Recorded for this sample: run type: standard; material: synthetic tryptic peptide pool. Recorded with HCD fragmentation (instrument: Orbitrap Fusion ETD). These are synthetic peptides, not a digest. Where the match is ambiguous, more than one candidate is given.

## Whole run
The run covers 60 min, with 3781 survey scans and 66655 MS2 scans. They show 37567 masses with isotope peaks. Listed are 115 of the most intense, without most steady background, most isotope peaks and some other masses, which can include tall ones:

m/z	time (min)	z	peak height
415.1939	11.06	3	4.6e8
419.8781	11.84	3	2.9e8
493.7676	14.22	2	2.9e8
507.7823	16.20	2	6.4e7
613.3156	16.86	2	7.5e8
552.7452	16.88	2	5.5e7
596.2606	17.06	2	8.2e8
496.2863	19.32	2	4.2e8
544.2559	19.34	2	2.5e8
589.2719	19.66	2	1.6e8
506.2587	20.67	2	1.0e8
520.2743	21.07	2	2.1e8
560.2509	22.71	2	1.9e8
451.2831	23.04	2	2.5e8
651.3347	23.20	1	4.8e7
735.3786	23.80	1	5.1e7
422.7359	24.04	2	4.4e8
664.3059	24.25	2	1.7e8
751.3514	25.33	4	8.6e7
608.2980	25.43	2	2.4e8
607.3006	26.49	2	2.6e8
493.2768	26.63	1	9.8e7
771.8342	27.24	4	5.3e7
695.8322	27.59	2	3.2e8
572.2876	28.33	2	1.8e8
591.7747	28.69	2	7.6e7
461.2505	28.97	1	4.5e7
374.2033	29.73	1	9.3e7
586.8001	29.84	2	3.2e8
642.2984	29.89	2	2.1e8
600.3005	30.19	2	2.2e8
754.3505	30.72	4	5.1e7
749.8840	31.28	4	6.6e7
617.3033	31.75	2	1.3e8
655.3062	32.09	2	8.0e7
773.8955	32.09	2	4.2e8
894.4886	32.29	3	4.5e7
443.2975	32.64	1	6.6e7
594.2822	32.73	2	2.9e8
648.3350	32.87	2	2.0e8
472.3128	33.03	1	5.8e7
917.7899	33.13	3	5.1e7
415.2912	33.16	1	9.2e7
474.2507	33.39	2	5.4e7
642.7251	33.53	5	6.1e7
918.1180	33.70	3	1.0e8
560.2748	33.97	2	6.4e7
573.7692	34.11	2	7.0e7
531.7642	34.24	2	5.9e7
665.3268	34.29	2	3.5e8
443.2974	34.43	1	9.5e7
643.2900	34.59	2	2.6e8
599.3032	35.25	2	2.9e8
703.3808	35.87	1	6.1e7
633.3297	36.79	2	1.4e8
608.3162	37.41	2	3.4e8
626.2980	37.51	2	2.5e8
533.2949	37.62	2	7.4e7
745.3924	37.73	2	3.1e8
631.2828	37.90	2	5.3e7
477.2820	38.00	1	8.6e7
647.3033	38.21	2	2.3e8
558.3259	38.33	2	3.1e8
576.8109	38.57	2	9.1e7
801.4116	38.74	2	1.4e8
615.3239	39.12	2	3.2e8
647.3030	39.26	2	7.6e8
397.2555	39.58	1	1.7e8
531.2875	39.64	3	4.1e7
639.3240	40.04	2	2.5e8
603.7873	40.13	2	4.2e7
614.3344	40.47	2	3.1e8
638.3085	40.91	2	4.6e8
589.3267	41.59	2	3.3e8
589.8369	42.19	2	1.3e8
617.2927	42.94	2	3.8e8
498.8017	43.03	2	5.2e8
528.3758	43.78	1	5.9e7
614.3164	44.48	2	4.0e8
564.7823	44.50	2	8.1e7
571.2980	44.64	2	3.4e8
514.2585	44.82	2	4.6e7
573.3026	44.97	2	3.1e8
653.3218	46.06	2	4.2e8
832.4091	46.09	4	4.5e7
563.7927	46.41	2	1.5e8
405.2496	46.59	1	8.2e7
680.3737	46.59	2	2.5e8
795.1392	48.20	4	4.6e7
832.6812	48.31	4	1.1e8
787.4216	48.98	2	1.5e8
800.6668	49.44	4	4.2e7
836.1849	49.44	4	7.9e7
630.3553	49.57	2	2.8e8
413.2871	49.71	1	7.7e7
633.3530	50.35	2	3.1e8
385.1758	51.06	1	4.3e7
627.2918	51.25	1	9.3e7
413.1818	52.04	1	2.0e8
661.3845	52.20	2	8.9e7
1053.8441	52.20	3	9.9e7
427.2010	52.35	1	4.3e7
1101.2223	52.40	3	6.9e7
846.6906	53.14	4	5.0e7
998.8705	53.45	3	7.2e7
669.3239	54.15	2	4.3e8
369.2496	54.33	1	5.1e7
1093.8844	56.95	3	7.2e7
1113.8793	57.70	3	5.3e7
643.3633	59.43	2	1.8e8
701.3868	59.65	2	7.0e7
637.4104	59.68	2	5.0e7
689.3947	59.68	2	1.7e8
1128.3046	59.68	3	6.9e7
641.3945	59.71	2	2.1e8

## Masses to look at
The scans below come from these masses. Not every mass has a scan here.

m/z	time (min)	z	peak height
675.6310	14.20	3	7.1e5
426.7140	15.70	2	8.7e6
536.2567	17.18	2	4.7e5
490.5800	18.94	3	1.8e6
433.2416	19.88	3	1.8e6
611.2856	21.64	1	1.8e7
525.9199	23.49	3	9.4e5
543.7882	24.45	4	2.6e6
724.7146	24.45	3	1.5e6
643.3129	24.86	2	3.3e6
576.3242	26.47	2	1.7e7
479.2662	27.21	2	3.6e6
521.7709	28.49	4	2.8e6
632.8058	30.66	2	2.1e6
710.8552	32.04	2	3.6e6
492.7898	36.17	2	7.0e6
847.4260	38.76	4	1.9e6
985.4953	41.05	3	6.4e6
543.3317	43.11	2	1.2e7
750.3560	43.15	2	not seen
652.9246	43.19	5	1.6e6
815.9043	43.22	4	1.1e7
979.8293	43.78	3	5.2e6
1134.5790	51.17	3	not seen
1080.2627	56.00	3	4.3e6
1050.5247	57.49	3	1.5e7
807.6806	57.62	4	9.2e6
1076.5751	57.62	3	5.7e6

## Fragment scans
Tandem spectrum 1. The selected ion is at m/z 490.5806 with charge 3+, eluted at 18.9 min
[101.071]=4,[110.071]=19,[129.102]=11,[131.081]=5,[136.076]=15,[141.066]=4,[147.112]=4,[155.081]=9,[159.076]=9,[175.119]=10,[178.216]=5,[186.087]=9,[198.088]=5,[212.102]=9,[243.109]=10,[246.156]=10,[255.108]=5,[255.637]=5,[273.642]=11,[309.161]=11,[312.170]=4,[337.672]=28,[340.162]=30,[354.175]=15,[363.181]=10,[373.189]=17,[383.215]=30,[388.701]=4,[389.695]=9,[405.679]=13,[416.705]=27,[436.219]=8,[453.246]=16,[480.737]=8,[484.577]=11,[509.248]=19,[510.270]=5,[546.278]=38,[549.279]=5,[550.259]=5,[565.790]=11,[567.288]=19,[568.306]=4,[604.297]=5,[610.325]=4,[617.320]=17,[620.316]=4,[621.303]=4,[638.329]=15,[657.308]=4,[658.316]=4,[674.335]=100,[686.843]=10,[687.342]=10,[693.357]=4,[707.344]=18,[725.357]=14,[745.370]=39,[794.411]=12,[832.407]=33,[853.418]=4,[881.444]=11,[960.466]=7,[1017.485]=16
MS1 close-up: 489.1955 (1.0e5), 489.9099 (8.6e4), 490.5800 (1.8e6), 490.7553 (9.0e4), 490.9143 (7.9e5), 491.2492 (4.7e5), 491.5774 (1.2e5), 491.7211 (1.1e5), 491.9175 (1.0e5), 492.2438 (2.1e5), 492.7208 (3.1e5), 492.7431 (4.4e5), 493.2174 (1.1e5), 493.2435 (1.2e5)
Peak assignments: y1 (175.12) | y2 (246.16) | y3 (383.22) | y4 (546.28) | y4++ (273.64) | y5 (617.32) | y5++ (309.16) | y6 (674.34) | y6++ (337.67) | y7 (745.37) | y7++ (373.19) | y8 (832.41) | y8++ (416.71) | y10 (960.47) | y10++ (480.74) | y11 (1017.49) | y11++ (509.25) | y12++ (565.79) | y15++ (686.84) | b2 (155.08) | b3 (212.10) | b4 (340.16) | b5 (453.25) | b6 (510.27) | b7 (567.29) | b8 (638.33) | b9 (725.36) | b11 (853.42) | y6-NH3 (657.31) | b5-NH3 (436.22) | b7-H2O (549.28) | b7-NH3 (550.26) | b8-H2O (620.32) | b8-NH3 (621.30) | b9-H2O (707.34) | a4 (312.17) | a8 (610.33) | precursor-H2O+++ (484.58) | AS-CO internal (131.08) | AS-H2O internal (141.07) | AS internal (159.08) | GQ internal (186.09) | GGQ internal (243.11) | imm Q (101.07) | imm H (110.07) | imm Y (136.08) | y15++ isotope (687.34)
Best match: PGGQLGGASAGAYHAR
Estimated confidence: almost certain

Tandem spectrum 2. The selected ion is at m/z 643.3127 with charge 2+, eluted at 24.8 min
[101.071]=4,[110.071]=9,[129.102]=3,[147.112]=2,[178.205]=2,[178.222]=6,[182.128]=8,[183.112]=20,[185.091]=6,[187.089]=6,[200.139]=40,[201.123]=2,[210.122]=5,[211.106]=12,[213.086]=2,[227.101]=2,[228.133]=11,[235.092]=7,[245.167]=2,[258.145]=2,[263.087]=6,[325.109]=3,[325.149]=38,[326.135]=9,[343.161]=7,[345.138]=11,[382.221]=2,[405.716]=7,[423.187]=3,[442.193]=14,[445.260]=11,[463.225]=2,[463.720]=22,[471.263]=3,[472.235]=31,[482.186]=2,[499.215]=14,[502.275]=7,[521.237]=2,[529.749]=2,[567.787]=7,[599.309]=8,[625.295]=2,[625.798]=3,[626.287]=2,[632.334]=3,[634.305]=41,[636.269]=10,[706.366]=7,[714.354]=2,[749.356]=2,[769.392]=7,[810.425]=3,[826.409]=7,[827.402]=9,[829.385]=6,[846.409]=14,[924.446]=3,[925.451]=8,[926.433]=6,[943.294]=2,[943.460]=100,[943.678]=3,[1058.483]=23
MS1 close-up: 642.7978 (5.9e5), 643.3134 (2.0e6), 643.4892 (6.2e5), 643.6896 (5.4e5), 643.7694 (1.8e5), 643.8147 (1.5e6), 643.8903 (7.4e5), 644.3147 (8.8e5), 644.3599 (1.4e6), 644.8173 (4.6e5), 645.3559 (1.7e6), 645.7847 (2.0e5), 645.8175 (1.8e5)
Peak assignments: y3 (345.14) | y4 (442.19) | y5 (499.22) | y6 (636.27) | y7 (749.36) | y8 (846.41) | y9 (943.46) | y9++ (472.24) | y10 (1058.48) | y10++ (529.75) | b2 (228.13) | b3 (343.16) | y5-NH3 (482.19) | y8-NH3 (829.39) | y9-H2O (925.45) | y9-NH3 (926.43) | y9-H2O++ (463.23) | y9-NH3++ (463.72) | y10-NH3++ (521.24) | b2-H2O (210.12) | b2-NH3 (211.11) | b3-H2O (325.15) | b3-NH3 (326.14) | b4-NH3 (423.19) | b6-H2O (632.33) | b7-H2O (769.39) | b8-H2O (826.41) | b8-NH3 (827.40) | b9-NH3 (924.45) | b11-H2O++ (567.79) | a1 (101.07) | a2 (200.14) | precursor-H2O++ (634.31) | DP-CO internal (185.09) | DP internal (213.09) | PPLH internal (445.26) | PPLHG internal (502.28) | imm H (110.07)
Best match: QVDPPLHGPPND
Estimated confidence: almost certain

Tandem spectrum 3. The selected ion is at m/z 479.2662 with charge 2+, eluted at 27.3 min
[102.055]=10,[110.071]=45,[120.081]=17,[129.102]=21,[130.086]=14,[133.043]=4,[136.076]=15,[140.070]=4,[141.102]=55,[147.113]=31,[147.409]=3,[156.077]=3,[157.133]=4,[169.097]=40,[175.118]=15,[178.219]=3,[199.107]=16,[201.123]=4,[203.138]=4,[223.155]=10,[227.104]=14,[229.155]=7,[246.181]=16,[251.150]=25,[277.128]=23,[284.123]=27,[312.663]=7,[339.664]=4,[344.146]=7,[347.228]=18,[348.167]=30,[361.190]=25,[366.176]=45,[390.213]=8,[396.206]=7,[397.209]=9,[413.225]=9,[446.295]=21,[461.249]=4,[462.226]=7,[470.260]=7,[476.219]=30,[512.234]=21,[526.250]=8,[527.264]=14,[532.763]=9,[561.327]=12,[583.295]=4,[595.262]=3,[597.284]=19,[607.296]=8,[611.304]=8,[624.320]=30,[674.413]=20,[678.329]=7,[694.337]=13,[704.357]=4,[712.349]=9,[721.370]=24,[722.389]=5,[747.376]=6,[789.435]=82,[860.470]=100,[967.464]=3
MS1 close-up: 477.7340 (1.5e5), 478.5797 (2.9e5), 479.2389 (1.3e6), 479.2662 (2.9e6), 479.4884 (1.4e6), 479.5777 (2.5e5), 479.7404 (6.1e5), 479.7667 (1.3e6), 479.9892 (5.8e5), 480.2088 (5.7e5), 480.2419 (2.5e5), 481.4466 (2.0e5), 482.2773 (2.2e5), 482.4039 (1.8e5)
Peak assignments: y1 (147.11) | y2 (246.18) | y3 (347.23) | y4 (446.30) | y5 (561.33) | y6 (674.41) | y7 (789.44) | y8 (860.47) | b2 (169.10) | b3 (284.12) | b4 (397.21) | b5 (512.23) | b6 (611.30) | b7 (712.35) | y1-H2O (129.10) | y1-NH3 (130.09) | y2-NH3 (229.16) | b7-H2O (694.34) | a2 (141.10) | precursor-H2O++ (470.26) | VT internal (201.12) | DLD internal (344.15)
Best match: PADLDVTVK
Estimated confidence: almost certain

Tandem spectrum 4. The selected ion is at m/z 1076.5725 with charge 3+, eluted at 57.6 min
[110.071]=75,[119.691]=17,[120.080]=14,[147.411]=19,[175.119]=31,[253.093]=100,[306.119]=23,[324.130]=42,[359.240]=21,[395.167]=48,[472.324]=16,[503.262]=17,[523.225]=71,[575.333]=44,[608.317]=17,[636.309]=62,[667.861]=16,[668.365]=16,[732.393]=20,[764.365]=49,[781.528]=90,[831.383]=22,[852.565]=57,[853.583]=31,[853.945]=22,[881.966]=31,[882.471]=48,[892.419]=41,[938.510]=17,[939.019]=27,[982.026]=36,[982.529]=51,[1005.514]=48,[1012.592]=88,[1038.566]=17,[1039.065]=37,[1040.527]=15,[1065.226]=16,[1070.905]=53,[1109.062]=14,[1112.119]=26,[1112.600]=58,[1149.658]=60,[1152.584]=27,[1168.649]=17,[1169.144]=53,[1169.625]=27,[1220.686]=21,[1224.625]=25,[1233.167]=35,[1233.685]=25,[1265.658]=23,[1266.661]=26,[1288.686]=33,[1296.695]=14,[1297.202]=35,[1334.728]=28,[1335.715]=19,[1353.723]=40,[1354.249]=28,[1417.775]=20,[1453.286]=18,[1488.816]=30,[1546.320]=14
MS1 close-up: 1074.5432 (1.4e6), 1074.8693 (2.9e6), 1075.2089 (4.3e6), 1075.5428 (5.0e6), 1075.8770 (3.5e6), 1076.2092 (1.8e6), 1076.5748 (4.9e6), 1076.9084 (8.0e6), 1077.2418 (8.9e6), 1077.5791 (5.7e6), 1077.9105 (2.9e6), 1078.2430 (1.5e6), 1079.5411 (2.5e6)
Peak assignments: y1 (175.12) | y3 (359.24) | y4 (472.32) | y7 (781.53) | y8 (852.57) | y9 (1012.59) | y10 (1149.66) | y10++ (575.33) | y11 (1220.69) | y12 (1334.73) | y12++ (667.86) | y13++ (732.39) | y16++ (881.97) | y17++ (938.51) | y18++ (982.03) | y19++ (1038.57) | y21++ (1168.65) | y23++ (1296.70) | b2 (253.09) | b3 (324.13) | b4 (395.17) | b5 (523.23) | b6 (636.31) | b7 (764.37) | b8 (892.42) | b9 (1005.51) | b9++ (503.26) | b10 (1152.58) | b11 (1265.66) | b3-H2O (306.12) | a6 (608.32) | precursor-NH3+++ (1070.91) | imm H (110.07) | imm F (120.08) | y12++ isotope (668.37) | y16++ isotope (882.47) | y17++ isotope (939.02) | y18++ isotope (982.53) | y19++ isotope (1039.07) | b11 isotope (1266.66) | y23++ isotope (1297.20) | y12 isotope (1335.72)
Best match: HDAAQLQQLFLSLGLEENAHC(+57.02)APVLLALR
Estimated confidence: almost certain

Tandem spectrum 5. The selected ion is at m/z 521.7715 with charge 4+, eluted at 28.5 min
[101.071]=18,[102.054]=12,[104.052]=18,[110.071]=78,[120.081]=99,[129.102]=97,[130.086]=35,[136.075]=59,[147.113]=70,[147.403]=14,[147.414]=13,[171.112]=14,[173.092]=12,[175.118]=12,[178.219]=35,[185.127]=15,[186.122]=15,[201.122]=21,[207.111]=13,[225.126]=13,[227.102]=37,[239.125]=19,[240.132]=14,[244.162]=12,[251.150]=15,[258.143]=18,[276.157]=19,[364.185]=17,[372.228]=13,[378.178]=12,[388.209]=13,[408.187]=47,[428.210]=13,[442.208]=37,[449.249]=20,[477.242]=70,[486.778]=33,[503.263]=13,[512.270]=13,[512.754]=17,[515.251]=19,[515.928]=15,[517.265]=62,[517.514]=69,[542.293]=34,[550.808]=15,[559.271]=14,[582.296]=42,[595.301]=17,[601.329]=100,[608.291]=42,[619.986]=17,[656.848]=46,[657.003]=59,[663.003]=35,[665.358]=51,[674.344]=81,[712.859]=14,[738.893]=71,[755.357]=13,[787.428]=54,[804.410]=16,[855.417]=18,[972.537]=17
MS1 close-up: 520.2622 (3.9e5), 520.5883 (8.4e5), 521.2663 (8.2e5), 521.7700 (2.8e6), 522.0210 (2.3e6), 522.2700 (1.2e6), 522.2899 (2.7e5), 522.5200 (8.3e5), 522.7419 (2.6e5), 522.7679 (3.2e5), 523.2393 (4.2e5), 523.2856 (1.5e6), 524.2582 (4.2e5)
Peak assignments: y1 (147.11) | y2 (276.16) | y6 (674.34) | y7 (787.43) | y9 (972.54) | y9++ (486.78) | y10++ (550.81) | y11++ (601.33) | y12++ (665.36) | y13++ (738.89) | y14++ (804.41) | y15+++ (582.30) | y16+++ (619.99) | y17+++ (663.00) | b2 (227.10) | b4 (477.24) | b4++ (239.13) | b5 (608.29) | b6 (755.36) | b6++ (378.18) | b7++ (442.21) | b15++ (855.42) | y1-H2O (129.10) | y1-NH3 (130.09) | y2-H2O (258.14) | y8-H2O++ (449.25) | y10-NH3++ (542.29) | y12-NH3++ (656.85) | precursor-H2O++++ (517.27) | precursor-NH3++++ (517.51) | IG internal (171.11) | GK internal (186.12) | LH internal (251.15) | imm Q (101.07) | imm E (102.05) | imm M (104.05) | imm H (110.07) | imm F (120.08)
Best match: PELHMFQTQGKIGNQVEK
Estimated confidence: almost certain

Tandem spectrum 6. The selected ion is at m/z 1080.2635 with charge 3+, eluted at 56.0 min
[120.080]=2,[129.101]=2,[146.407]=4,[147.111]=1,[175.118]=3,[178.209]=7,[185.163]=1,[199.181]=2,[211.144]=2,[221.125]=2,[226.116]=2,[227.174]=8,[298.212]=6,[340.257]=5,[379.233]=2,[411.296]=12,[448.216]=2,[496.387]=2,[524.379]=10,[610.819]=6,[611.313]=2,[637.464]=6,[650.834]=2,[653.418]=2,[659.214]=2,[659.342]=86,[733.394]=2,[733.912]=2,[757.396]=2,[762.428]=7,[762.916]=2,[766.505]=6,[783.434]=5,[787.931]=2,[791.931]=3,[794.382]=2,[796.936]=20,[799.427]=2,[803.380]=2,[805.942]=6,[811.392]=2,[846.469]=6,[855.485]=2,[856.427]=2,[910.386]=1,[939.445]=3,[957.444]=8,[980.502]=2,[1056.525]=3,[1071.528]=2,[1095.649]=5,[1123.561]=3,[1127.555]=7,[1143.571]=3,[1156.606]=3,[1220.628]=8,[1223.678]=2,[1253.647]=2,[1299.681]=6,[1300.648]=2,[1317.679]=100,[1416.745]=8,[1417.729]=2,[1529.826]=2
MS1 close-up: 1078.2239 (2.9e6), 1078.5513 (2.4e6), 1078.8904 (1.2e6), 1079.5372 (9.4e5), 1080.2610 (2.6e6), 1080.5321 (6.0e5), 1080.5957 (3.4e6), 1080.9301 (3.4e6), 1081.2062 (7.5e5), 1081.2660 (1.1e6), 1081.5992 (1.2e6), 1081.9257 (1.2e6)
Peak assignments: y1 (175.12) | y4 (448.22) | y7 (811.39) | y8 (939.45) | y10 (1123.56) | y11 (1220.63) | y11++ (610.82) | y12 (1317.68) | y12++ (659.34) | y13 (1416.75) | y14 (1529.83) | b2 (227.17) | b3 (340.26) | b4 (411.30) | b5 (524.38) | b6 (637.46) | b7 (766.51) | b10 (1095.65) | b11 (1223.68) | b13++ (733.91) | b14++ (762.43) | b15++ (805.94) | b16++ (855.49) | y12-H2O (1299.68) | y12-NH3 (1300.65) | y12-NH3++ (650.83) | b15-H2O++ (796.94) | b16-H2O++ (846.47) | a2 (199.18) | a5 (496.39) | LIA internal (298.21) | PPAL internal (379.23) | y11++ isotope (611.31) | y13 isotope (1417.73)
Best match: LLIALLESNQQKDGSVLVPPALQSYLGTDR
Estimated confidence: almost certain

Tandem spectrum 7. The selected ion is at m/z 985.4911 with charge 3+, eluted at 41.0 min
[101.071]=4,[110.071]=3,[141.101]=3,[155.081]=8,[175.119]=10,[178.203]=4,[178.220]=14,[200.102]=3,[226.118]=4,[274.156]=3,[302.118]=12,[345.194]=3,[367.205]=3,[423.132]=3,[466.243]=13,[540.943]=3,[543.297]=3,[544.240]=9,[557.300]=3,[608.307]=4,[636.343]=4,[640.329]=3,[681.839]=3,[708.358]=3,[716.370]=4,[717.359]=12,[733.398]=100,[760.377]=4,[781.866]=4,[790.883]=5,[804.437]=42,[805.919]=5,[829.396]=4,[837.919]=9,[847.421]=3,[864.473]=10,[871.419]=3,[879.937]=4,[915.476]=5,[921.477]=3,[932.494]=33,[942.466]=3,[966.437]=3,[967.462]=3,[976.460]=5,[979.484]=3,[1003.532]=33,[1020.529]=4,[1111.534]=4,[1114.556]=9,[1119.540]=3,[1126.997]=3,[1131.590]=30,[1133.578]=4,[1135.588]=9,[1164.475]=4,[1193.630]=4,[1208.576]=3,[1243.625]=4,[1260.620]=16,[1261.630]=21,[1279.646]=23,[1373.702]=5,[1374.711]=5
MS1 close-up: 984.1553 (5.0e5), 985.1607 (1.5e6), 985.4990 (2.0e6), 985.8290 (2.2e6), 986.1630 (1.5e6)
Peak assignments: y1 (175.12) | y3 (466.24) | y5 (636.34) | y6 (733.40) | y6++ (367.21) | y7 (804.44) | y8 (932.49) | y9 (1003.53) | y10 (1131.59) | y11 (1260.62) | y12 (1373.70) | y15++ (837.92) | y18++ (967.46) | b3 (226.12) | b8 (864.47) | b9 (921.48) | b11 (1135.59) | b13 (1279.65) | b13++ (640.33) | b15++ (717.36) | b16++ (790.88) | b17++ (847.42) | y6-NH3 (716.37) | y8-NH3 (915.48) | y10-NH3 (1114.56) | y11-NH3 (1243.63) | y15-CH4SO++ (805.92) | y15-NH3++ (829.40) | b13-H2O (1261.63) | b15-H2O++ (708.36) | b16-H2O++ (781.87) | a2 (141.10) | precursor-NH3+++ (979.48) | PG internal (155.08) | QA internal (200.10) | PGM(+15.99) internal (302.12) | PGFLQ internal (543.30) | PGM(+15.99)LE internal (544.24) | imm Q (101.07) | imm H (110.07) | y12 isotope (1374.71)
Best match: APGFLQLHGVDGSPGM(+15.99)LEQAQAPGLYQR isolated at M+1
Estimated confidence: highly likely

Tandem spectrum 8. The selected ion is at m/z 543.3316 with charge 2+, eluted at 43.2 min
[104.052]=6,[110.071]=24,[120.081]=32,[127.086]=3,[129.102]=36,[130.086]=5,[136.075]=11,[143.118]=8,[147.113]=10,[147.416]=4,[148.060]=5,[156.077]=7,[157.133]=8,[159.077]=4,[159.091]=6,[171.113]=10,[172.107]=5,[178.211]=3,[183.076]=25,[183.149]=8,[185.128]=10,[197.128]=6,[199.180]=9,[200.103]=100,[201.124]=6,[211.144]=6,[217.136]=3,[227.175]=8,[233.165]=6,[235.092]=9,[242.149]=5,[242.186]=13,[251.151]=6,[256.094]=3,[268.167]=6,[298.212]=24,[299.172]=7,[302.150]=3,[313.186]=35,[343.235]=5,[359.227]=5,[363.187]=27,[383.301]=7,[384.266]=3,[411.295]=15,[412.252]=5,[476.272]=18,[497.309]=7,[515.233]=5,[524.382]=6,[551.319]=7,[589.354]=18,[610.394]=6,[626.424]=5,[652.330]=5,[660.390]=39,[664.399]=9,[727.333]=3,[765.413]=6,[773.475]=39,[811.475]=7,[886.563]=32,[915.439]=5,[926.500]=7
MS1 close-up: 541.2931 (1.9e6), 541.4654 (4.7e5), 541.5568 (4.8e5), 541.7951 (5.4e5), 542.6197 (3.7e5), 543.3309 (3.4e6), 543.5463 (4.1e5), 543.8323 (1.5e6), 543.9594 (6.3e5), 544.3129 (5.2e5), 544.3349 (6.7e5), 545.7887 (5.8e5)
Peak assignments: y1 (148.06) | y2 (235.09) | y3 (363.19) | y4 (476.27) | y5 (589.35) | y6 (660.39) | y7 (773.48) | y8 (886.56) | b2 (200.10) | b3 (313.19) | b5 (497.31) | b6 (610.39) | b2-NH3 (183.08) | a2 (172.11) | LA-CO internal (157.13) | LA internal (185.13) | IL-CO internal (199.18) | IL internal (227.18) | QI internal (242.15) | LK internal (242.19) | ILA internal (298.21) | ILAL internal (411.30)
Best match: AQILALLKSE
Estimated confidence: almost certain

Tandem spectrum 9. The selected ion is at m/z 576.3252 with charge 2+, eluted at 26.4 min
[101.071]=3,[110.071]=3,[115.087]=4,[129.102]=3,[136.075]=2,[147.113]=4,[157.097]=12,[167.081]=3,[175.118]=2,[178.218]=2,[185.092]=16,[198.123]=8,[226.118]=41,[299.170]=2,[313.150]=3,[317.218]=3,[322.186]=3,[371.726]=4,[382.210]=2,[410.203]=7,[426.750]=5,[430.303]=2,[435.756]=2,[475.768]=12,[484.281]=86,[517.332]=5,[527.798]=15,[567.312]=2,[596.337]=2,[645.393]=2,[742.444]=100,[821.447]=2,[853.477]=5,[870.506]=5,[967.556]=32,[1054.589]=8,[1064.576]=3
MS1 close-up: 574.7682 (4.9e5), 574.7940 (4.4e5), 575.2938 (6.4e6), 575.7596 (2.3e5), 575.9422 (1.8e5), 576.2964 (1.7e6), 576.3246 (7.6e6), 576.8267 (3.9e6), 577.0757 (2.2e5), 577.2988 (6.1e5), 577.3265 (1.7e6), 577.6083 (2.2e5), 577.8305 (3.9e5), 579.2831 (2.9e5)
Peak assignments: y1 (147.11) | y3 (317.22) | y4 (430.30) | y5 (517.33) | y6 (645.39) | y7 (742.44) | y7++ (371.73) | y8 (870.51) | y8++ (435.76) | y9 (967.56) | y9++ (484.28) | y10 (1054.59) | y10++ (527.80) | b2 (185.09) | b4 (410.20) | y1-H2O (129.10) | y8-NH3 (853.48) | y8-H2O++ (426.75) | y9-NH3++ (475.77) | b2-H2O (167.08) | a2 (157.10) | a4 (382.21) | PQ-CO internal (198.12) | PQ internal (226.12) | SPQ internal (313.15) | PQSLGL internal (596.34) | imm Q (101.07)
Best match: PSPQPQSLGLK
Estimated confidence: almost certain

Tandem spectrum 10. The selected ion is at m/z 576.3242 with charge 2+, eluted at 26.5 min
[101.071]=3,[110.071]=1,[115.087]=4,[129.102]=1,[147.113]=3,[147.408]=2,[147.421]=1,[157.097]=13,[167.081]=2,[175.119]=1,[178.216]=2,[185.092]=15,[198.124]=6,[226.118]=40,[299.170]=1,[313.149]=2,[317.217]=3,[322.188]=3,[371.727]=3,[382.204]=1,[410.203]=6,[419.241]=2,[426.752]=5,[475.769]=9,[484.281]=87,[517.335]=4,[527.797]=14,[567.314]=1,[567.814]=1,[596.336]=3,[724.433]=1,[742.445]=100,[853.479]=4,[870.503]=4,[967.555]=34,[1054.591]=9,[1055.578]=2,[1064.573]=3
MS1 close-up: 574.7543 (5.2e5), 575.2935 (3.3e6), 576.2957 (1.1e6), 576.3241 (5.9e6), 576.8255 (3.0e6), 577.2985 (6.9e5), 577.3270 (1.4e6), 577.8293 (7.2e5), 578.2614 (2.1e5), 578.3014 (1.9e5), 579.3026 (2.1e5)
Same precursor as scan 9 and at about the same time. Shared peaks include that scan's y5, y7, y7++, y8, y9, y9++, y10 and y10++.
Peak assignments: y1 (147.11) | y3 (317.22) | y5 (517.34) | y7 (742.45) | y7++ (371.73) | y8 (870.50) | y9 (967.56) | y9++ (484.28) | y10 (1054.59) | y10++ (527.80) | b2 (185.09) | b4 (410.20) | y1-H2O (129.10) | y7-H2O (724.43) | y8-NH3 (853.48) | y8-H2O++ (426.75) | y9-NH3++ (475.77) | b2-H2O (167.08) | a2 (157.10) | a4 (382.20) | precursor-H2O++ (567.31) | precursor-NH3++ (567.81) | PQ-CO internal (198.12) | PQ internal (226.12) | SPQ internal (313.15) | PQSLGL internal (596.34) | imm Q (101.07) | y10 isotope (1055.58)
Best match: PSPQPQSLGLK
Estimated confidence: almost certain

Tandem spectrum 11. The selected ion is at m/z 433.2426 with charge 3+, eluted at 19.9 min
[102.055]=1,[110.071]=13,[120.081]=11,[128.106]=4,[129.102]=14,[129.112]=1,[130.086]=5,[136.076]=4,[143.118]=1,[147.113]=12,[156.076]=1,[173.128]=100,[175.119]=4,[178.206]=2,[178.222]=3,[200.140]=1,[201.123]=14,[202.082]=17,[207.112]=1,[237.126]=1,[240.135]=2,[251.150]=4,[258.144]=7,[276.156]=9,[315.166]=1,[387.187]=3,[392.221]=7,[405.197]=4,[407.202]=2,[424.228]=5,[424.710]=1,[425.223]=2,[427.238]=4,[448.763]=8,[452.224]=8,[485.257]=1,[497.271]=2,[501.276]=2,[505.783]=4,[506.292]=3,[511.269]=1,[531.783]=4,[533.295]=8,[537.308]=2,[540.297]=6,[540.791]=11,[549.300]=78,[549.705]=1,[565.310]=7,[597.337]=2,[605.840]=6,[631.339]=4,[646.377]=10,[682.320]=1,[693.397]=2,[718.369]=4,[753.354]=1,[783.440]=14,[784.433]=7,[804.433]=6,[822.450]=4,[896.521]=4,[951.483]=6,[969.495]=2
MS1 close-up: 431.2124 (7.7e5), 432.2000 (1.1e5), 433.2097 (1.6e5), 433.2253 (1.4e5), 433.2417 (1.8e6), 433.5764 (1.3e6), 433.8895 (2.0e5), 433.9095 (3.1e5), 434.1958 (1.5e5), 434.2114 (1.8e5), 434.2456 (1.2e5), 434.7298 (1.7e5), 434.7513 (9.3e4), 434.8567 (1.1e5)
Peak assignments: y1 (147.11) | y2 (276.16) | y3 (405.20) | y4 (533.30) | y5 (646.38) | y6 (783.44) | y6++ (392.22) | y7 (896.52) | y7++ (448.76) | y8++ (505.78) | y9++ (549.30) | y10++ (605.84) | b2 (201.12) | y1-H2O (129.10) | y1-NH3 (130.09) | y2-H2O (258.14) | y3-H2O (387.19) | y9-H2O++ (540.30) | y9-NH3++ (540.79) | y10-NH3++ (597.34) | b5-H2O (497.27) | a2 (173.13) | precursor-H2O+++ (427.24) | SN internal (202.08) | LH internal (251.15) | LSN internal (315.17) | SNLH internal (452.22) | imm E (102.06) | imm H (110.07) | y8++ isotope (506.29) | y6 isotope (784.43)
Best match: SLSNLHLKEEK
Estimated confidence: almost certain

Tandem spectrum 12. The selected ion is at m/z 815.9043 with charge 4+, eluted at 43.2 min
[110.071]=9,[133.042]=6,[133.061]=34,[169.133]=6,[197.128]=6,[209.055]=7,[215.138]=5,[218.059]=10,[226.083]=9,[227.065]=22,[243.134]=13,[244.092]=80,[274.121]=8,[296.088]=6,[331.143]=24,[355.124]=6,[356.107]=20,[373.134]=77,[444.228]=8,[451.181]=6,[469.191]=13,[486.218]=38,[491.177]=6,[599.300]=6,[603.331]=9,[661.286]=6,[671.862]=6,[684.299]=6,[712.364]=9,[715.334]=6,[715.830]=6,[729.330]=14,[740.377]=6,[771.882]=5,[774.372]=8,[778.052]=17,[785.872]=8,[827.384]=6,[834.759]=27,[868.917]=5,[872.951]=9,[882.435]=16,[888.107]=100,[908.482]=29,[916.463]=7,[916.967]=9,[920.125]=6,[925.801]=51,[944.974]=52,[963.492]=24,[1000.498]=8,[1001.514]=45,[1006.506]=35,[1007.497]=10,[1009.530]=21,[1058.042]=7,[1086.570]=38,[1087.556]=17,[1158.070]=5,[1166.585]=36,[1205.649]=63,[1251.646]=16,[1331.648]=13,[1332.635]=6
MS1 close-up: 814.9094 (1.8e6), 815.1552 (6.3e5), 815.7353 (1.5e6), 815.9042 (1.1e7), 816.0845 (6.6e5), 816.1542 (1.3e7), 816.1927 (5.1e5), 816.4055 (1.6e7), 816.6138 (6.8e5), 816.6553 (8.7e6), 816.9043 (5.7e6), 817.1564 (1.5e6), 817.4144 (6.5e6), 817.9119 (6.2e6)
Peak assignments: y6 (712.36) | y8 (908.48) | y9 (1009.53) | y11 (1205.65) | y11++ (603.33) | y12++ (671.86) | y15++ (872.95) | y16++ (916.46) | y17++ (944.97) | y18++ (1001.51) | y20++ (1086.57) | y21++ (1166.59) | y21+++ (778.05) | y23++ (1251.65) | y23+++ (834.76) | y24++ (1331.65) | y24+++ (888.11) | y25+++ (925.80) | y26+++ (963.49) | y27+++ (1006.51) | b2 (244.09) | b3 (373.13) | b4 (486.22) | b5 (599.30) | b15++ (827.38) | b27+++ (1000.50) | y21-NH3++ (1158.07) | b2-H2O (226.08) | b2-NH3 (227.07) | b3-H2O (355.12) | b3-NH3 (356.11) | b4-NH3 (469.19) | PV-CO internal (169.13) | PV internal (197.13) | EL-CO internal (215.14) | C(+57.02)G internal (218.06) | EL internal (243.13) | IC(+57.02) internal (274.12) | IC(+57.02)G internal (331.14) | LIC(+57.02)G internal (444.23) | C(+57.02)GLC(+57.02) internal (491.18) | imm H (110.07) | imm C(cam) (133.04) | y16++ isotope (916.97)
Best match: DQELIC(+57.02)GLC(+57.02)GLLGSHQHHPVTPVSTVYSR
Estimated confidence: almost certain

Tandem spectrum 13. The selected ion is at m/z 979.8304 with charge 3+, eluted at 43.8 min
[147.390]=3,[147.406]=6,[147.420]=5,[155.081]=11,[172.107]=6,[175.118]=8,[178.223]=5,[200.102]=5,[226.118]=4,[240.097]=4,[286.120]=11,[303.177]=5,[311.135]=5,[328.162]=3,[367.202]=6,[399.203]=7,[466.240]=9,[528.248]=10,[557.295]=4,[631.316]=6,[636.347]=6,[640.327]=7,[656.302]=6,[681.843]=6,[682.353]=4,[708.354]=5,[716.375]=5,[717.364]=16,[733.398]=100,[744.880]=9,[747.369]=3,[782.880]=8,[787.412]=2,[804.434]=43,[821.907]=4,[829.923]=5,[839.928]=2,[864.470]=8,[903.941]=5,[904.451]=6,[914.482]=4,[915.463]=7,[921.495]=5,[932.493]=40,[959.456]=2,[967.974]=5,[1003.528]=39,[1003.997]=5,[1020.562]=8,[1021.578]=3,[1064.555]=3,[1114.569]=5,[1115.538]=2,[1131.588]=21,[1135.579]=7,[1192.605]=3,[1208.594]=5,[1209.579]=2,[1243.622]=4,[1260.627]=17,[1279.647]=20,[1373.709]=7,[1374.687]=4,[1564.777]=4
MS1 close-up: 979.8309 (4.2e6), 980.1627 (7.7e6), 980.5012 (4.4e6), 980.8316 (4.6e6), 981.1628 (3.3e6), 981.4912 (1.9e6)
Peak assignments: y1 (175.12) | y2 (303.18) | y3 (466.24) | y5 (636.35) | y6 (733.40) | y6++ (367.20) | y7 (804.43) | y8 (932.49) | y9 (1003.53) | y10 (1131.59) | y11 (1260.63) | y12 (1373.71) | y15++ (829.92) | y18++ (959.46) | b3 (226.12) | b8 (864.47) | b9 (921.50) | b10 (1020.56) | b11 (1135.58) | b12 (1192.61) | b13 (1279.65) | b13++ (640.33) | b15++ (717.36) | b16++ (782.88) | b18++ (903.94) | b19++ (967.97) | y6-NH3 (716.38) | y7-NH3 (787.41) | y8-NH3 (915.46) | y10-NH3 (1114.57) | b13-H2O++ (631.32) | b15-H2O++ (708.35) | PG internal (155.08) | QA-CO internal (172.11) | QA internal (200.10) | PGM internal (286.12) | QAQ internal (328.16) | PGML internal (399.20) | PGMLE internal (528.25) | PGMLEQ internal (656.30) | b18++ isotope (904.45) | b10 isotope (1021.58)
Best match: APGFLQLHGVDGSPGMLEQAQAPGLYQR
Estimated confidence: almost certain

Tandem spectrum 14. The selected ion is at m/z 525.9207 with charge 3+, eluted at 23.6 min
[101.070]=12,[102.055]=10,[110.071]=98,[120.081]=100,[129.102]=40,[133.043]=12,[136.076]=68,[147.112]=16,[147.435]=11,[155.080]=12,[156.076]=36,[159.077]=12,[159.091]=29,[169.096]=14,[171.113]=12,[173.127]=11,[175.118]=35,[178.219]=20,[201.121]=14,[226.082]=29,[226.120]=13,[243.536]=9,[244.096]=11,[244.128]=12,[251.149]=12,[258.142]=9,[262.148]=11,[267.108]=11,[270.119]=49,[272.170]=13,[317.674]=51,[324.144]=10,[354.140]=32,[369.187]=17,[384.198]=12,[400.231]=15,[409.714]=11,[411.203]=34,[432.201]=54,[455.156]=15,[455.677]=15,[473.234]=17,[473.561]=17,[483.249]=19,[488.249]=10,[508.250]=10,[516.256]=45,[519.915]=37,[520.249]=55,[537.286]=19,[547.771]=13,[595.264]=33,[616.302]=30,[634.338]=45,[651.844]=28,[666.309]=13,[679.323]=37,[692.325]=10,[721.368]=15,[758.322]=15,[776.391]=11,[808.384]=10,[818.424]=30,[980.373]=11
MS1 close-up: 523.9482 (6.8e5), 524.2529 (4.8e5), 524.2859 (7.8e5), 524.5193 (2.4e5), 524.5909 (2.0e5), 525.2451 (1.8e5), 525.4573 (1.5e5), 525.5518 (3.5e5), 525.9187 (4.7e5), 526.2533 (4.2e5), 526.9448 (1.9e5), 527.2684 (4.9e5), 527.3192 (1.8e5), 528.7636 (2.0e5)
Peak assignments: y1 (175.12) | y2 (272.17) | y3 (400.23) | y4 (537.29) | y5 (634.34) | y5++ (317.67) | y6 (721.37) | y7 (818.42) | y7++ (409.71) | y8++ (483.25) | y9++ (547.77) | y10++ (616.30) | y10+++ (411.20) | y11+++ (473.23) | b2 (159.08) | b6 (758.32) | b12-H2O++ (692.33) | precursor-H2O+++ (519.92) | QP internal (226.12) | HE internal (267.11) | WH internal (324.14) | imm Q (101.07) | imm E (102.06) | imm H (110.07) | imm F (120.08) | imm W (159.09) | y11+++ isotope (473.56) | precursor-H2O+++ isotope (520.25)
Best match: GTWHEFPSPHQPR
Estimated confidence: almost certain

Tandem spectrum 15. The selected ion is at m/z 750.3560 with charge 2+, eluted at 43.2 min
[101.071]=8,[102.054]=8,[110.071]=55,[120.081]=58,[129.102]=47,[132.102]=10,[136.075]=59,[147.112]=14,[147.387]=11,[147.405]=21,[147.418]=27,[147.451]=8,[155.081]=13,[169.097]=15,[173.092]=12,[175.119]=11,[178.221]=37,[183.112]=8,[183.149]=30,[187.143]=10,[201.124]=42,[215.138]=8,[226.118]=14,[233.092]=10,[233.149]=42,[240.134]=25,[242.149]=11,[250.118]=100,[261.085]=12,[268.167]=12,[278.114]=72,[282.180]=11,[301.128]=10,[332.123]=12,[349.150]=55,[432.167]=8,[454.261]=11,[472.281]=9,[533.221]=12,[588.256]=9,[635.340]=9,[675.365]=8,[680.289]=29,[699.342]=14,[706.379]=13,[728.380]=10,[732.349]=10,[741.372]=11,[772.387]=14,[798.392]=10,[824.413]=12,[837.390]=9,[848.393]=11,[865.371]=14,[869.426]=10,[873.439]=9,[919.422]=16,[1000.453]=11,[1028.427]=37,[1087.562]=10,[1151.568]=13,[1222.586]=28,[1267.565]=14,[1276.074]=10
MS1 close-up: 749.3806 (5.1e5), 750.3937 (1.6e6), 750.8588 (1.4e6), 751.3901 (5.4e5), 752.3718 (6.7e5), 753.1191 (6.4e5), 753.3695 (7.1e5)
Peak assignments: y1 (132.10) | y2 (233.15) | y5 (472.28) | y6 (635.34) | y7 (772.39) | y10 (1151.57) | y11 (1222.59) | b2 (278.11) | b3 (349.15) | b7 (865.37) | b8 (1028.43) | b11 (1267.57) | y2-H2O (215.14) | y5-H2O (454.26) | b2-NH3 (261.09) | b3-NH3 (332.12) | a2 (250.12) | AT-H2O internal (155.08) | PA internal (169.10) | AT internal (173.09) | TM internal (233.09) | PAA internal (240.13) | HY internal (301.13) | MHY internal (432.17) | TMHY internal (533.22) | imm H (110.07) | imm F (120.08) | imm Y (136.08)
Best match: NYAFTMHYPAATL
Estimated confidence: almost certain

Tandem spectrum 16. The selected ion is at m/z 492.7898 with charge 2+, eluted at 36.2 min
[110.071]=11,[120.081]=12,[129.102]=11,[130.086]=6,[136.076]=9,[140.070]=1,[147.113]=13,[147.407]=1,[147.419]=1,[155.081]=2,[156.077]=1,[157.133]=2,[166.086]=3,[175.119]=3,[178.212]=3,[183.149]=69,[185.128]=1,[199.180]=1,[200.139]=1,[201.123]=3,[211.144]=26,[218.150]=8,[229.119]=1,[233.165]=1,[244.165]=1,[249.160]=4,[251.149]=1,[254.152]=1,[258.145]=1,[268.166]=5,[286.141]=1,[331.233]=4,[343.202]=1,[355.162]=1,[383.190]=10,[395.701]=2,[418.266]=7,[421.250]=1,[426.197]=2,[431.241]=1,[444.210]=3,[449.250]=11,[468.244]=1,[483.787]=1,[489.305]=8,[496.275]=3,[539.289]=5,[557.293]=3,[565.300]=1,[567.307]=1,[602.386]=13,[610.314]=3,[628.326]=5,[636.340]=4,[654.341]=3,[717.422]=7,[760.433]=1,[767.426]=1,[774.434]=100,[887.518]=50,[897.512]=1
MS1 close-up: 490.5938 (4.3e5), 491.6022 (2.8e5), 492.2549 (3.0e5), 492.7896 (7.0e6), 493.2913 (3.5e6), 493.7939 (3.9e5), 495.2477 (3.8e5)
Peak assignments: y1 (147.11) | y2 (218.15) | y3 (331.23) | y4 (418.27) | y5 (489.31) | y6 (602.39) | y7 (717.42) | y8 (774.43) | y9 (887.52) | b2 (211.14) | b3 (268.17) | b4 (383.19) | b5 (496.28) | b6 (567.31) | b7 (654.34) | b8 (767.43) | y1-H2O (129.10) | y1-NH3 (130.09) | y2-H2O (200.14) | y2-NH3 (201.12) | b7-H2O (636.34) | a2 (183.15) | precursor-H2O++ (483.79) | IA-CO internal (157.13) | IA internal (185.13) | DI internal (229.12) | LGD internal (286.14) | ASLA internal (343.20)
Best match: PLGDIASLAK
Estimated confidence: almost certain

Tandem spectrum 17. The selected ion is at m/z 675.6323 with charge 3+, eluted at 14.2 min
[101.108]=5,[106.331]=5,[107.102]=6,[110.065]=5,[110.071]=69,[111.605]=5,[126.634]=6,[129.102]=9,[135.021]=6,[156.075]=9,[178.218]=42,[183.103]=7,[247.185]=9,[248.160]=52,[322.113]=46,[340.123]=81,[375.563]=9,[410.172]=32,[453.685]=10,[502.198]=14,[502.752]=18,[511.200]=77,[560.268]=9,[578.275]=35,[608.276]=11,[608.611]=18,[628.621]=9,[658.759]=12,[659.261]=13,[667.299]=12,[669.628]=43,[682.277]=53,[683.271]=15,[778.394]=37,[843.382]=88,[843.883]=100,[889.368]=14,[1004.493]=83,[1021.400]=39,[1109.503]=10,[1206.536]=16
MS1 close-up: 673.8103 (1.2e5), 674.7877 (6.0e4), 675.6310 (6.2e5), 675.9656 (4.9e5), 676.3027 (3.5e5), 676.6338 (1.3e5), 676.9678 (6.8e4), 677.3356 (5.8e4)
Peak assignments: y2 (248.16) | y6 (578.28) | y8 (778.39) | y10 (1004.49) | y10++ (502.75) | y11++ (560.27) | y12 (1206.54) | y17++ (843.38) | y18+++ (608.28) | b3 (340.12) | b7 (682.28) | b8++ (410.17) | b9++ (453.69) | b10 (1021.40) | b10++ (511.20) | b18++ (889.37) | y1-H2O (129.10) | b3-H2O (322.11) | b10-H2O++ (502.20) | b13-H2O++ (658.76) | precursor-H2O+++ (669.63) | imm K (101.11) | imm H (110.07) | y18+++ isotope (608.61) | b13-H2O++ isotope (659.26) | b7 isotope (683.27) | y17++ isotope (843.88)
Best match: SDHPSSAHSDPESLGGTDTK
Estimated confidence: highly likely

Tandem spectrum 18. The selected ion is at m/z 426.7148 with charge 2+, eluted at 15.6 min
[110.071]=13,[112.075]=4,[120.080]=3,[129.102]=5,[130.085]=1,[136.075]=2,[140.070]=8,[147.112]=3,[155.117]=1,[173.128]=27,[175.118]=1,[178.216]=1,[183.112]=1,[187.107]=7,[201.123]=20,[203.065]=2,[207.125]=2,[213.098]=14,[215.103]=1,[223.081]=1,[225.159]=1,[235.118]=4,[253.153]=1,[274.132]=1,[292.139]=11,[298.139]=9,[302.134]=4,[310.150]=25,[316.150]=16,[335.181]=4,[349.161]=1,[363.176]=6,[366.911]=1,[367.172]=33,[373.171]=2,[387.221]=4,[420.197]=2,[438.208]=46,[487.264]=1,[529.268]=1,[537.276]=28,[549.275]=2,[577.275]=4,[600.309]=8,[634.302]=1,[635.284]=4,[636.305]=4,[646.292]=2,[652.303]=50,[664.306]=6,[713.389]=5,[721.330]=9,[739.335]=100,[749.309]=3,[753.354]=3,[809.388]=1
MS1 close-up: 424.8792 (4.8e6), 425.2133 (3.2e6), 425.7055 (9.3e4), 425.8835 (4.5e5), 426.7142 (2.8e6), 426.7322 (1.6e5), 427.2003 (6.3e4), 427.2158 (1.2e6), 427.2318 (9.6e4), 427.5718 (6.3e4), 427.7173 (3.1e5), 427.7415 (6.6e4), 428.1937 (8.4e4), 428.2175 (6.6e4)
Peak assignments: y2 (213.10) | y3 (310.15) | y4 (367.17) | y5 (438.21) | y6 (537.28) | y7 (652.30) | y8 (739.34) | b2 (201.12) | b3 (316.15) | y3-H2O (292.14) | y4-H2O (349.16) | y8-H2O (721.33) | b2-H2O (183.11) | b3-H2O (298.14) | a2 (173.13) | DV-CO internal (187.11) | SD internal (203.07) | PH-CO internal (207.13) | DV internal (215.10) | PH internal (235.12) | SDV internal (302.13) | AGPH internal (363.18) | SDVA internal (373.17) | imm H (110.07)
Best match: ISDVAGPHG
Estimated confidence: almost certain

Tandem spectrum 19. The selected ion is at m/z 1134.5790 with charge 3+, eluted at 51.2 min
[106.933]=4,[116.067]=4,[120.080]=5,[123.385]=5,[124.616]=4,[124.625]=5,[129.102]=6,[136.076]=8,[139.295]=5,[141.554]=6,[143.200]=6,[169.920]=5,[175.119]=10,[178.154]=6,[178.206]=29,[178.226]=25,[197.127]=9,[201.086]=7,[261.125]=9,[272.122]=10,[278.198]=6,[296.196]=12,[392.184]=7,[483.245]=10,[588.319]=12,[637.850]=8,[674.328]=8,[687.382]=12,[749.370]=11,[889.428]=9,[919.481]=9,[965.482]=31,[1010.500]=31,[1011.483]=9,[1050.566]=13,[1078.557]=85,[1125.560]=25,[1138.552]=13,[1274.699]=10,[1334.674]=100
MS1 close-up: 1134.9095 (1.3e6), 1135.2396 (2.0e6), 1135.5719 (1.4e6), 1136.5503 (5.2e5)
Peak assignments: y1 (175.12) | y9 (1010.50) | y10 (1138.55) | y12 (1334.67) | y13++ (749.37) | b7 (965.48) | b7++ (483.25) | b8 (1078.56) | b9++ (588.32) | b10 (1274.70) | b10++ (637.85) | b11++ (687.38) | a8 (1050.57) | PV internal (197.13) | YP internal (261.13) | PVV internal (296.20) | imm F (120.08) | imm Y (136.08)
Best match: RQQELYFLPVVIEDSSYPVQSSTNTMTIR
Estimated confidence: highly likely

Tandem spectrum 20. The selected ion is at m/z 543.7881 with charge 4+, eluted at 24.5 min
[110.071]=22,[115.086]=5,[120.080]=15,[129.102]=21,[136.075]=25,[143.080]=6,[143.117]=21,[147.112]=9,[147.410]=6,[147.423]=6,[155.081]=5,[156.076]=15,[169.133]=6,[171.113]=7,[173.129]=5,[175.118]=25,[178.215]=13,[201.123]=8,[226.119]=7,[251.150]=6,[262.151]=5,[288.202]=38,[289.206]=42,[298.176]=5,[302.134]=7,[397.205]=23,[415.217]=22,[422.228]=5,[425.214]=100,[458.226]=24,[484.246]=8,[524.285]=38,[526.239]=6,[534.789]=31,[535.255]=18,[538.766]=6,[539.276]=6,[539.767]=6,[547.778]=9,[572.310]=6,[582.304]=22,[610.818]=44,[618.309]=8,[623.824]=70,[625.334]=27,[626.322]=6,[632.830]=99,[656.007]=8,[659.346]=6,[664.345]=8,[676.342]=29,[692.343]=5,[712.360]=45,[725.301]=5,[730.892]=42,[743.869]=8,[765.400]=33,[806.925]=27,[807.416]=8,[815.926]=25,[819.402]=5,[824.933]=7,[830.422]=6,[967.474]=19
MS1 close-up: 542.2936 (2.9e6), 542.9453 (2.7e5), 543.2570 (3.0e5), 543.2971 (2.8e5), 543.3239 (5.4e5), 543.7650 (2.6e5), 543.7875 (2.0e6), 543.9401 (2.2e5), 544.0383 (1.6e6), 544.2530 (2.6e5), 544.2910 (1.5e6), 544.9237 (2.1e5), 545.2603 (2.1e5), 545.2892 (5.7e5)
Peak assignments: y1 (175.12) | y2 (262.15) | y3 (425.21) | y4 (524.29) | y5 (625.33) | y6 (712.36) | b2 (171.11) | b8 (830.42) | b9 (967.47) | b9++ (484.25) | b11++ (582.30) | b12++ (632.83) | b12+++ (422.23) | b14++ (730.89) | b16++ (824.93) | b7-NH3 (676.34) | b12-H2O++ (623.82) | b15-H2O++ (765.40) | b16-H2O++ (815.93) | a2 (143.12) | precursor-H2O++++ (539.28) | VT-CO internal (173.13) | VT internal (201.12) | PVT internal (298.18) | imm H (110.07) | imm Y (136.08)
Best match: GLLGSHQHHPVTPVSTVYSR
Estimated confidence: almost certain

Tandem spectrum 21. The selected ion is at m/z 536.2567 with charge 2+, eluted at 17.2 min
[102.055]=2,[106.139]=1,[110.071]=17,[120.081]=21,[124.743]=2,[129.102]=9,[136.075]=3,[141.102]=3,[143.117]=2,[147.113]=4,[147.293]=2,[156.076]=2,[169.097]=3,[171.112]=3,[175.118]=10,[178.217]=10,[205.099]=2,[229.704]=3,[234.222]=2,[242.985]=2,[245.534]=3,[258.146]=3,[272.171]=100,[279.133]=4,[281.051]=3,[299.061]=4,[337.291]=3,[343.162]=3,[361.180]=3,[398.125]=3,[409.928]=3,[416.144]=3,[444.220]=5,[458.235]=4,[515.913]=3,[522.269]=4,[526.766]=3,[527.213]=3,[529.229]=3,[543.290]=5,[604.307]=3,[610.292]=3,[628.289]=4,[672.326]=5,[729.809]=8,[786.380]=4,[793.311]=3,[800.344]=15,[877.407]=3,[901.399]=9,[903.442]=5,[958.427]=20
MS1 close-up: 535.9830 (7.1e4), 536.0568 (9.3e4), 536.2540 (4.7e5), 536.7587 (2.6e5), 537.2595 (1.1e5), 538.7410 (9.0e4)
Peak assignments: y1 (175.12) | y2 (272.17) | y4 (444.22) | y5 (543.29) | y6 (672.33) | y8 (786.38) | y9 (901.40) | y10 (958.43) | b2 (171.11) | b4 (343.16) | b6 (529.23) | b7 (628.29) | b9 (800.34) | b7-H2O (610.29) | a2 (143.12) | a3 (258.15) | imm E (102.06)
Best match: IGDGGEVGDPR
Estimated confidence: almost certain

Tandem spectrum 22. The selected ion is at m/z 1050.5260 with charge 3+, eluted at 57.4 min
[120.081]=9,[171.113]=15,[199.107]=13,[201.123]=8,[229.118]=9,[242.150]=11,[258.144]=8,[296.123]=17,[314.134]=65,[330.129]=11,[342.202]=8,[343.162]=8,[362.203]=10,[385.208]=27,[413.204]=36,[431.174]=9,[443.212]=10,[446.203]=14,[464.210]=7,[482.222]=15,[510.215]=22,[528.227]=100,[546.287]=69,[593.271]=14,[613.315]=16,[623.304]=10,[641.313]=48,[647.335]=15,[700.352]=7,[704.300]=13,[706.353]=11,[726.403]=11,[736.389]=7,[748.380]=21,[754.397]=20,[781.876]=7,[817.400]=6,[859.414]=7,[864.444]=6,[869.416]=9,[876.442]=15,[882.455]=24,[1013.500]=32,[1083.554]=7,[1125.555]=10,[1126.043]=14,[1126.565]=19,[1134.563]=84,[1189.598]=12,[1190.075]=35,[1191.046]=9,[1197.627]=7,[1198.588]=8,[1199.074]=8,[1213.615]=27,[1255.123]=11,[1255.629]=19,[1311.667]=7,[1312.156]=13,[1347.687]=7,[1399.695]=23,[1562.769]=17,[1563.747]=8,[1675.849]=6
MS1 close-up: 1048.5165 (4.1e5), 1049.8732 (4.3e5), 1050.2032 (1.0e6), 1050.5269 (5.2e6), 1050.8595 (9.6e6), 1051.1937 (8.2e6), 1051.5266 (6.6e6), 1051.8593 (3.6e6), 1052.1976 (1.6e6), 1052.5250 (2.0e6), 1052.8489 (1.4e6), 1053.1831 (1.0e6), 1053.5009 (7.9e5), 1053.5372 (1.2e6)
Peak assignments: y3 (362.20) | y5 (546.29) | y6 (647.34) | y7 (748.38) | y8 (876.44) | y9 (1013.50) | y12 (1399.70) | y12++ (700.35) | y13 (1562.77) | y13++ (781.88) | y14 (1675.85) | y19++ (1134.56) | y20++ (1198.59) | y21++ (1255.12) | y22++ (1311.67) | b2 (199.11) | b3 (314.13) | b4 (413.20) | b5 (528.23) | b6 (641.31) | b7 (754.40) | b8 (882.46) | b11 (1213.62) | y2-NH3 (258.14) | y8-NH3 (859.41) | y19-H2O++ (1125.56) | y19-NH3++ (1126.04) | y20-NH3++ (1190.08) | b3-H2O (296.12) | b5-H2O (510.22) | b6-H2O (623.30) | b7-H2O (736.39) | b8-H2O (864.44) | a2 (171.11) | a4 (385.21) | a6 (613.32) | a7 (726.40) | SL internal (201.12) | DI internal (229.12) | LQ internal (242.15) | DVD internal (330.13) | DIL internal (342.20) | TDVD internal (431.17) | DVDI internal (443.21) | PSFN internal (446.20) | PSFNF internal (593.27) | PSFNFL internal (706.35) | imm F (120.08) | y20++ isotope (1199.07) | y21++ isotope (1255.63) | y22++ isotope (1312.16) | y13 isotope (1563.75)
Best match: PTDVDILQPSFNFLYWSLHQTTPSSQK
Estimated confidence: almost certain

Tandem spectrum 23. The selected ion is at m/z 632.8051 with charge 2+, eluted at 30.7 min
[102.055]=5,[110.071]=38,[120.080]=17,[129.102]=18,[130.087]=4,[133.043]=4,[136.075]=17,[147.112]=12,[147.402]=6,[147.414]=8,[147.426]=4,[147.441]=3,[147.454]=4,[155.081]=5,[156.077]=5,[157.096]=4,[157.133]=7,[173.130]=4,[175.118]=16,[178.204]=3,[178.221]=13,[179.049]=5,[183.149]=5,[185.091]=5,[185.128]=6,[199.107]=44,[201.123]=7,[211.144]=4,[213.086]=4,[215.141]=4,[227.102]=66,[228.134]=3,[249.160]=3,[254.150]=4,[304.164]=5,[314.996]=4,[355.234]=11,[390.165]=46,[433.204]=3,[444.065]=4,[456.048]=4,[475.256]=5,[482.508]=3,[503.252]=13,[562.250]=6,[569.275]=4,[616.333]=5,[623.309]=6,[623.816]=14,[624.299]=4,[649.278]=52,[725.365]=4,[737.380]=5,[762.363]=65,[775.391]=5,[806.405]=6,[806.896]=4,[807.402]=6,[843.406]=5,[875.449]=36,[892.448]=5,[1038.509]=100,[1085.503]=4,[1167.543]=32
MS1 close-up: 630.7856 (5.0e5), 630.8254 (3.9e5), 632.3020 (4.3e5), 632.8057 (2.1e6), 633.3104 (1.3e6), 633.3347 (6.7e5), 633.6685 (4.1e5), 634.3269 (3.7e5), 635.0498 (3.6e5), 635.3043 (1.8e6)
Peak assignments: y1 (175.12) | y2 (304.16) | y3 (433.20) | y4 (562.25) | y5 (649.28) | y6 (762.36) | y7 (875.45) | y8 (1038.51) | y9 (1167.54) | b2 (227.10) | b3 (390.17) | b4 (503.25) | b5 (616.33) | a2 (199.11) | a4 (475.26) | precursor-NH3++ (624.30) | LS-CO internal (173.13) | LS internal (201.12) | imm E (102.06) | imm Y (136.08)
Best match: PEYLLSEEER
Estimated confidence: almost certain

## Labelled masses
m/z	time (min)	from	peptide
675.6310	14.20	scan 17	SDHPSSAHSDPESLGGTDTK
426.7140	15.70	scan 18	ISDVAGPHG
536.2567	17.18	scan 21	IGDGGEVGDPR
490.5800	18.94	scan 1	PGGQLGGASAGAYHAR
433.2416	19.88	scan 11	SLSNLHLKEEK
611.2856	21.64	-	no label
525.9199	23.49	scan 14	GTWHEFPSPHQPR
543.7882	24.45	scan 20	GLLGSHQHHPVTPVSTVYSR
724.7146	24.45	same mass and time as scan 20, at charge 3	GLLGSHQHHPVTPVSTVYSR
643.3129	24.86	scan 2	QVDPPLHGPPND
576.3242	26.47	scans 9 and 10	PSPQPQSLGLK
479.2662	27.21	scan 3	PADLDVTVK
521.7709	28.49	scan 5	PELHMFQTQGKIGNQVEK
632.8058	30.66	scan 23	PEYLLSEEER
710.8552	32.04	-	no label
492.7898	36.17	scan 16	PLGDIASLAK
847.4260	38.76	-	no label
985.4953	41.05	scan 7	APGFLQLHGVDGSPGM(+15.99)LEQAQAPGLYQR isolated at M+1
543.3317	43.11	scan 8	AQILALLKSE
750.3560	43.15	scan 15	NYAFTMHYPAATL
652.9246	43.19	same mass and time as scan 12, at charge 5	DQELIC(+57.02)GLC(+57.02)GLLGSHQHHPVTPVSTVYSR
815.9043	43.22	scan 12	DQELIC(+57.02)GLC(+57.02)GLLGSHQHHPVTPVSTVYSR
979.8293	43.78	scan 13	APGFLQLHGVDGSPGMLEQAQAPGLYQR
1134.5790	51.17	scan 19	RQQELYFLPVVIEDSSYPVQSSTNTMTIR
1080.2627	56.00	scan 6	LLIALLESNQQKDGSVLVPPALQSYLGTDR
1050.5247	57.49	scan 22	PTDVDILQPSFNFLYWSLHQTTPSSQK
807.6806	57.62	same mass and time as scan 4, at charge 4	HDAAQLQQLFLSLGLEENAHC(+57.02)APVLLALR
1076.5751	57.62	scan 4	HDAAQLQQLFLSLGLEENAHC(+57.02)APVLLALR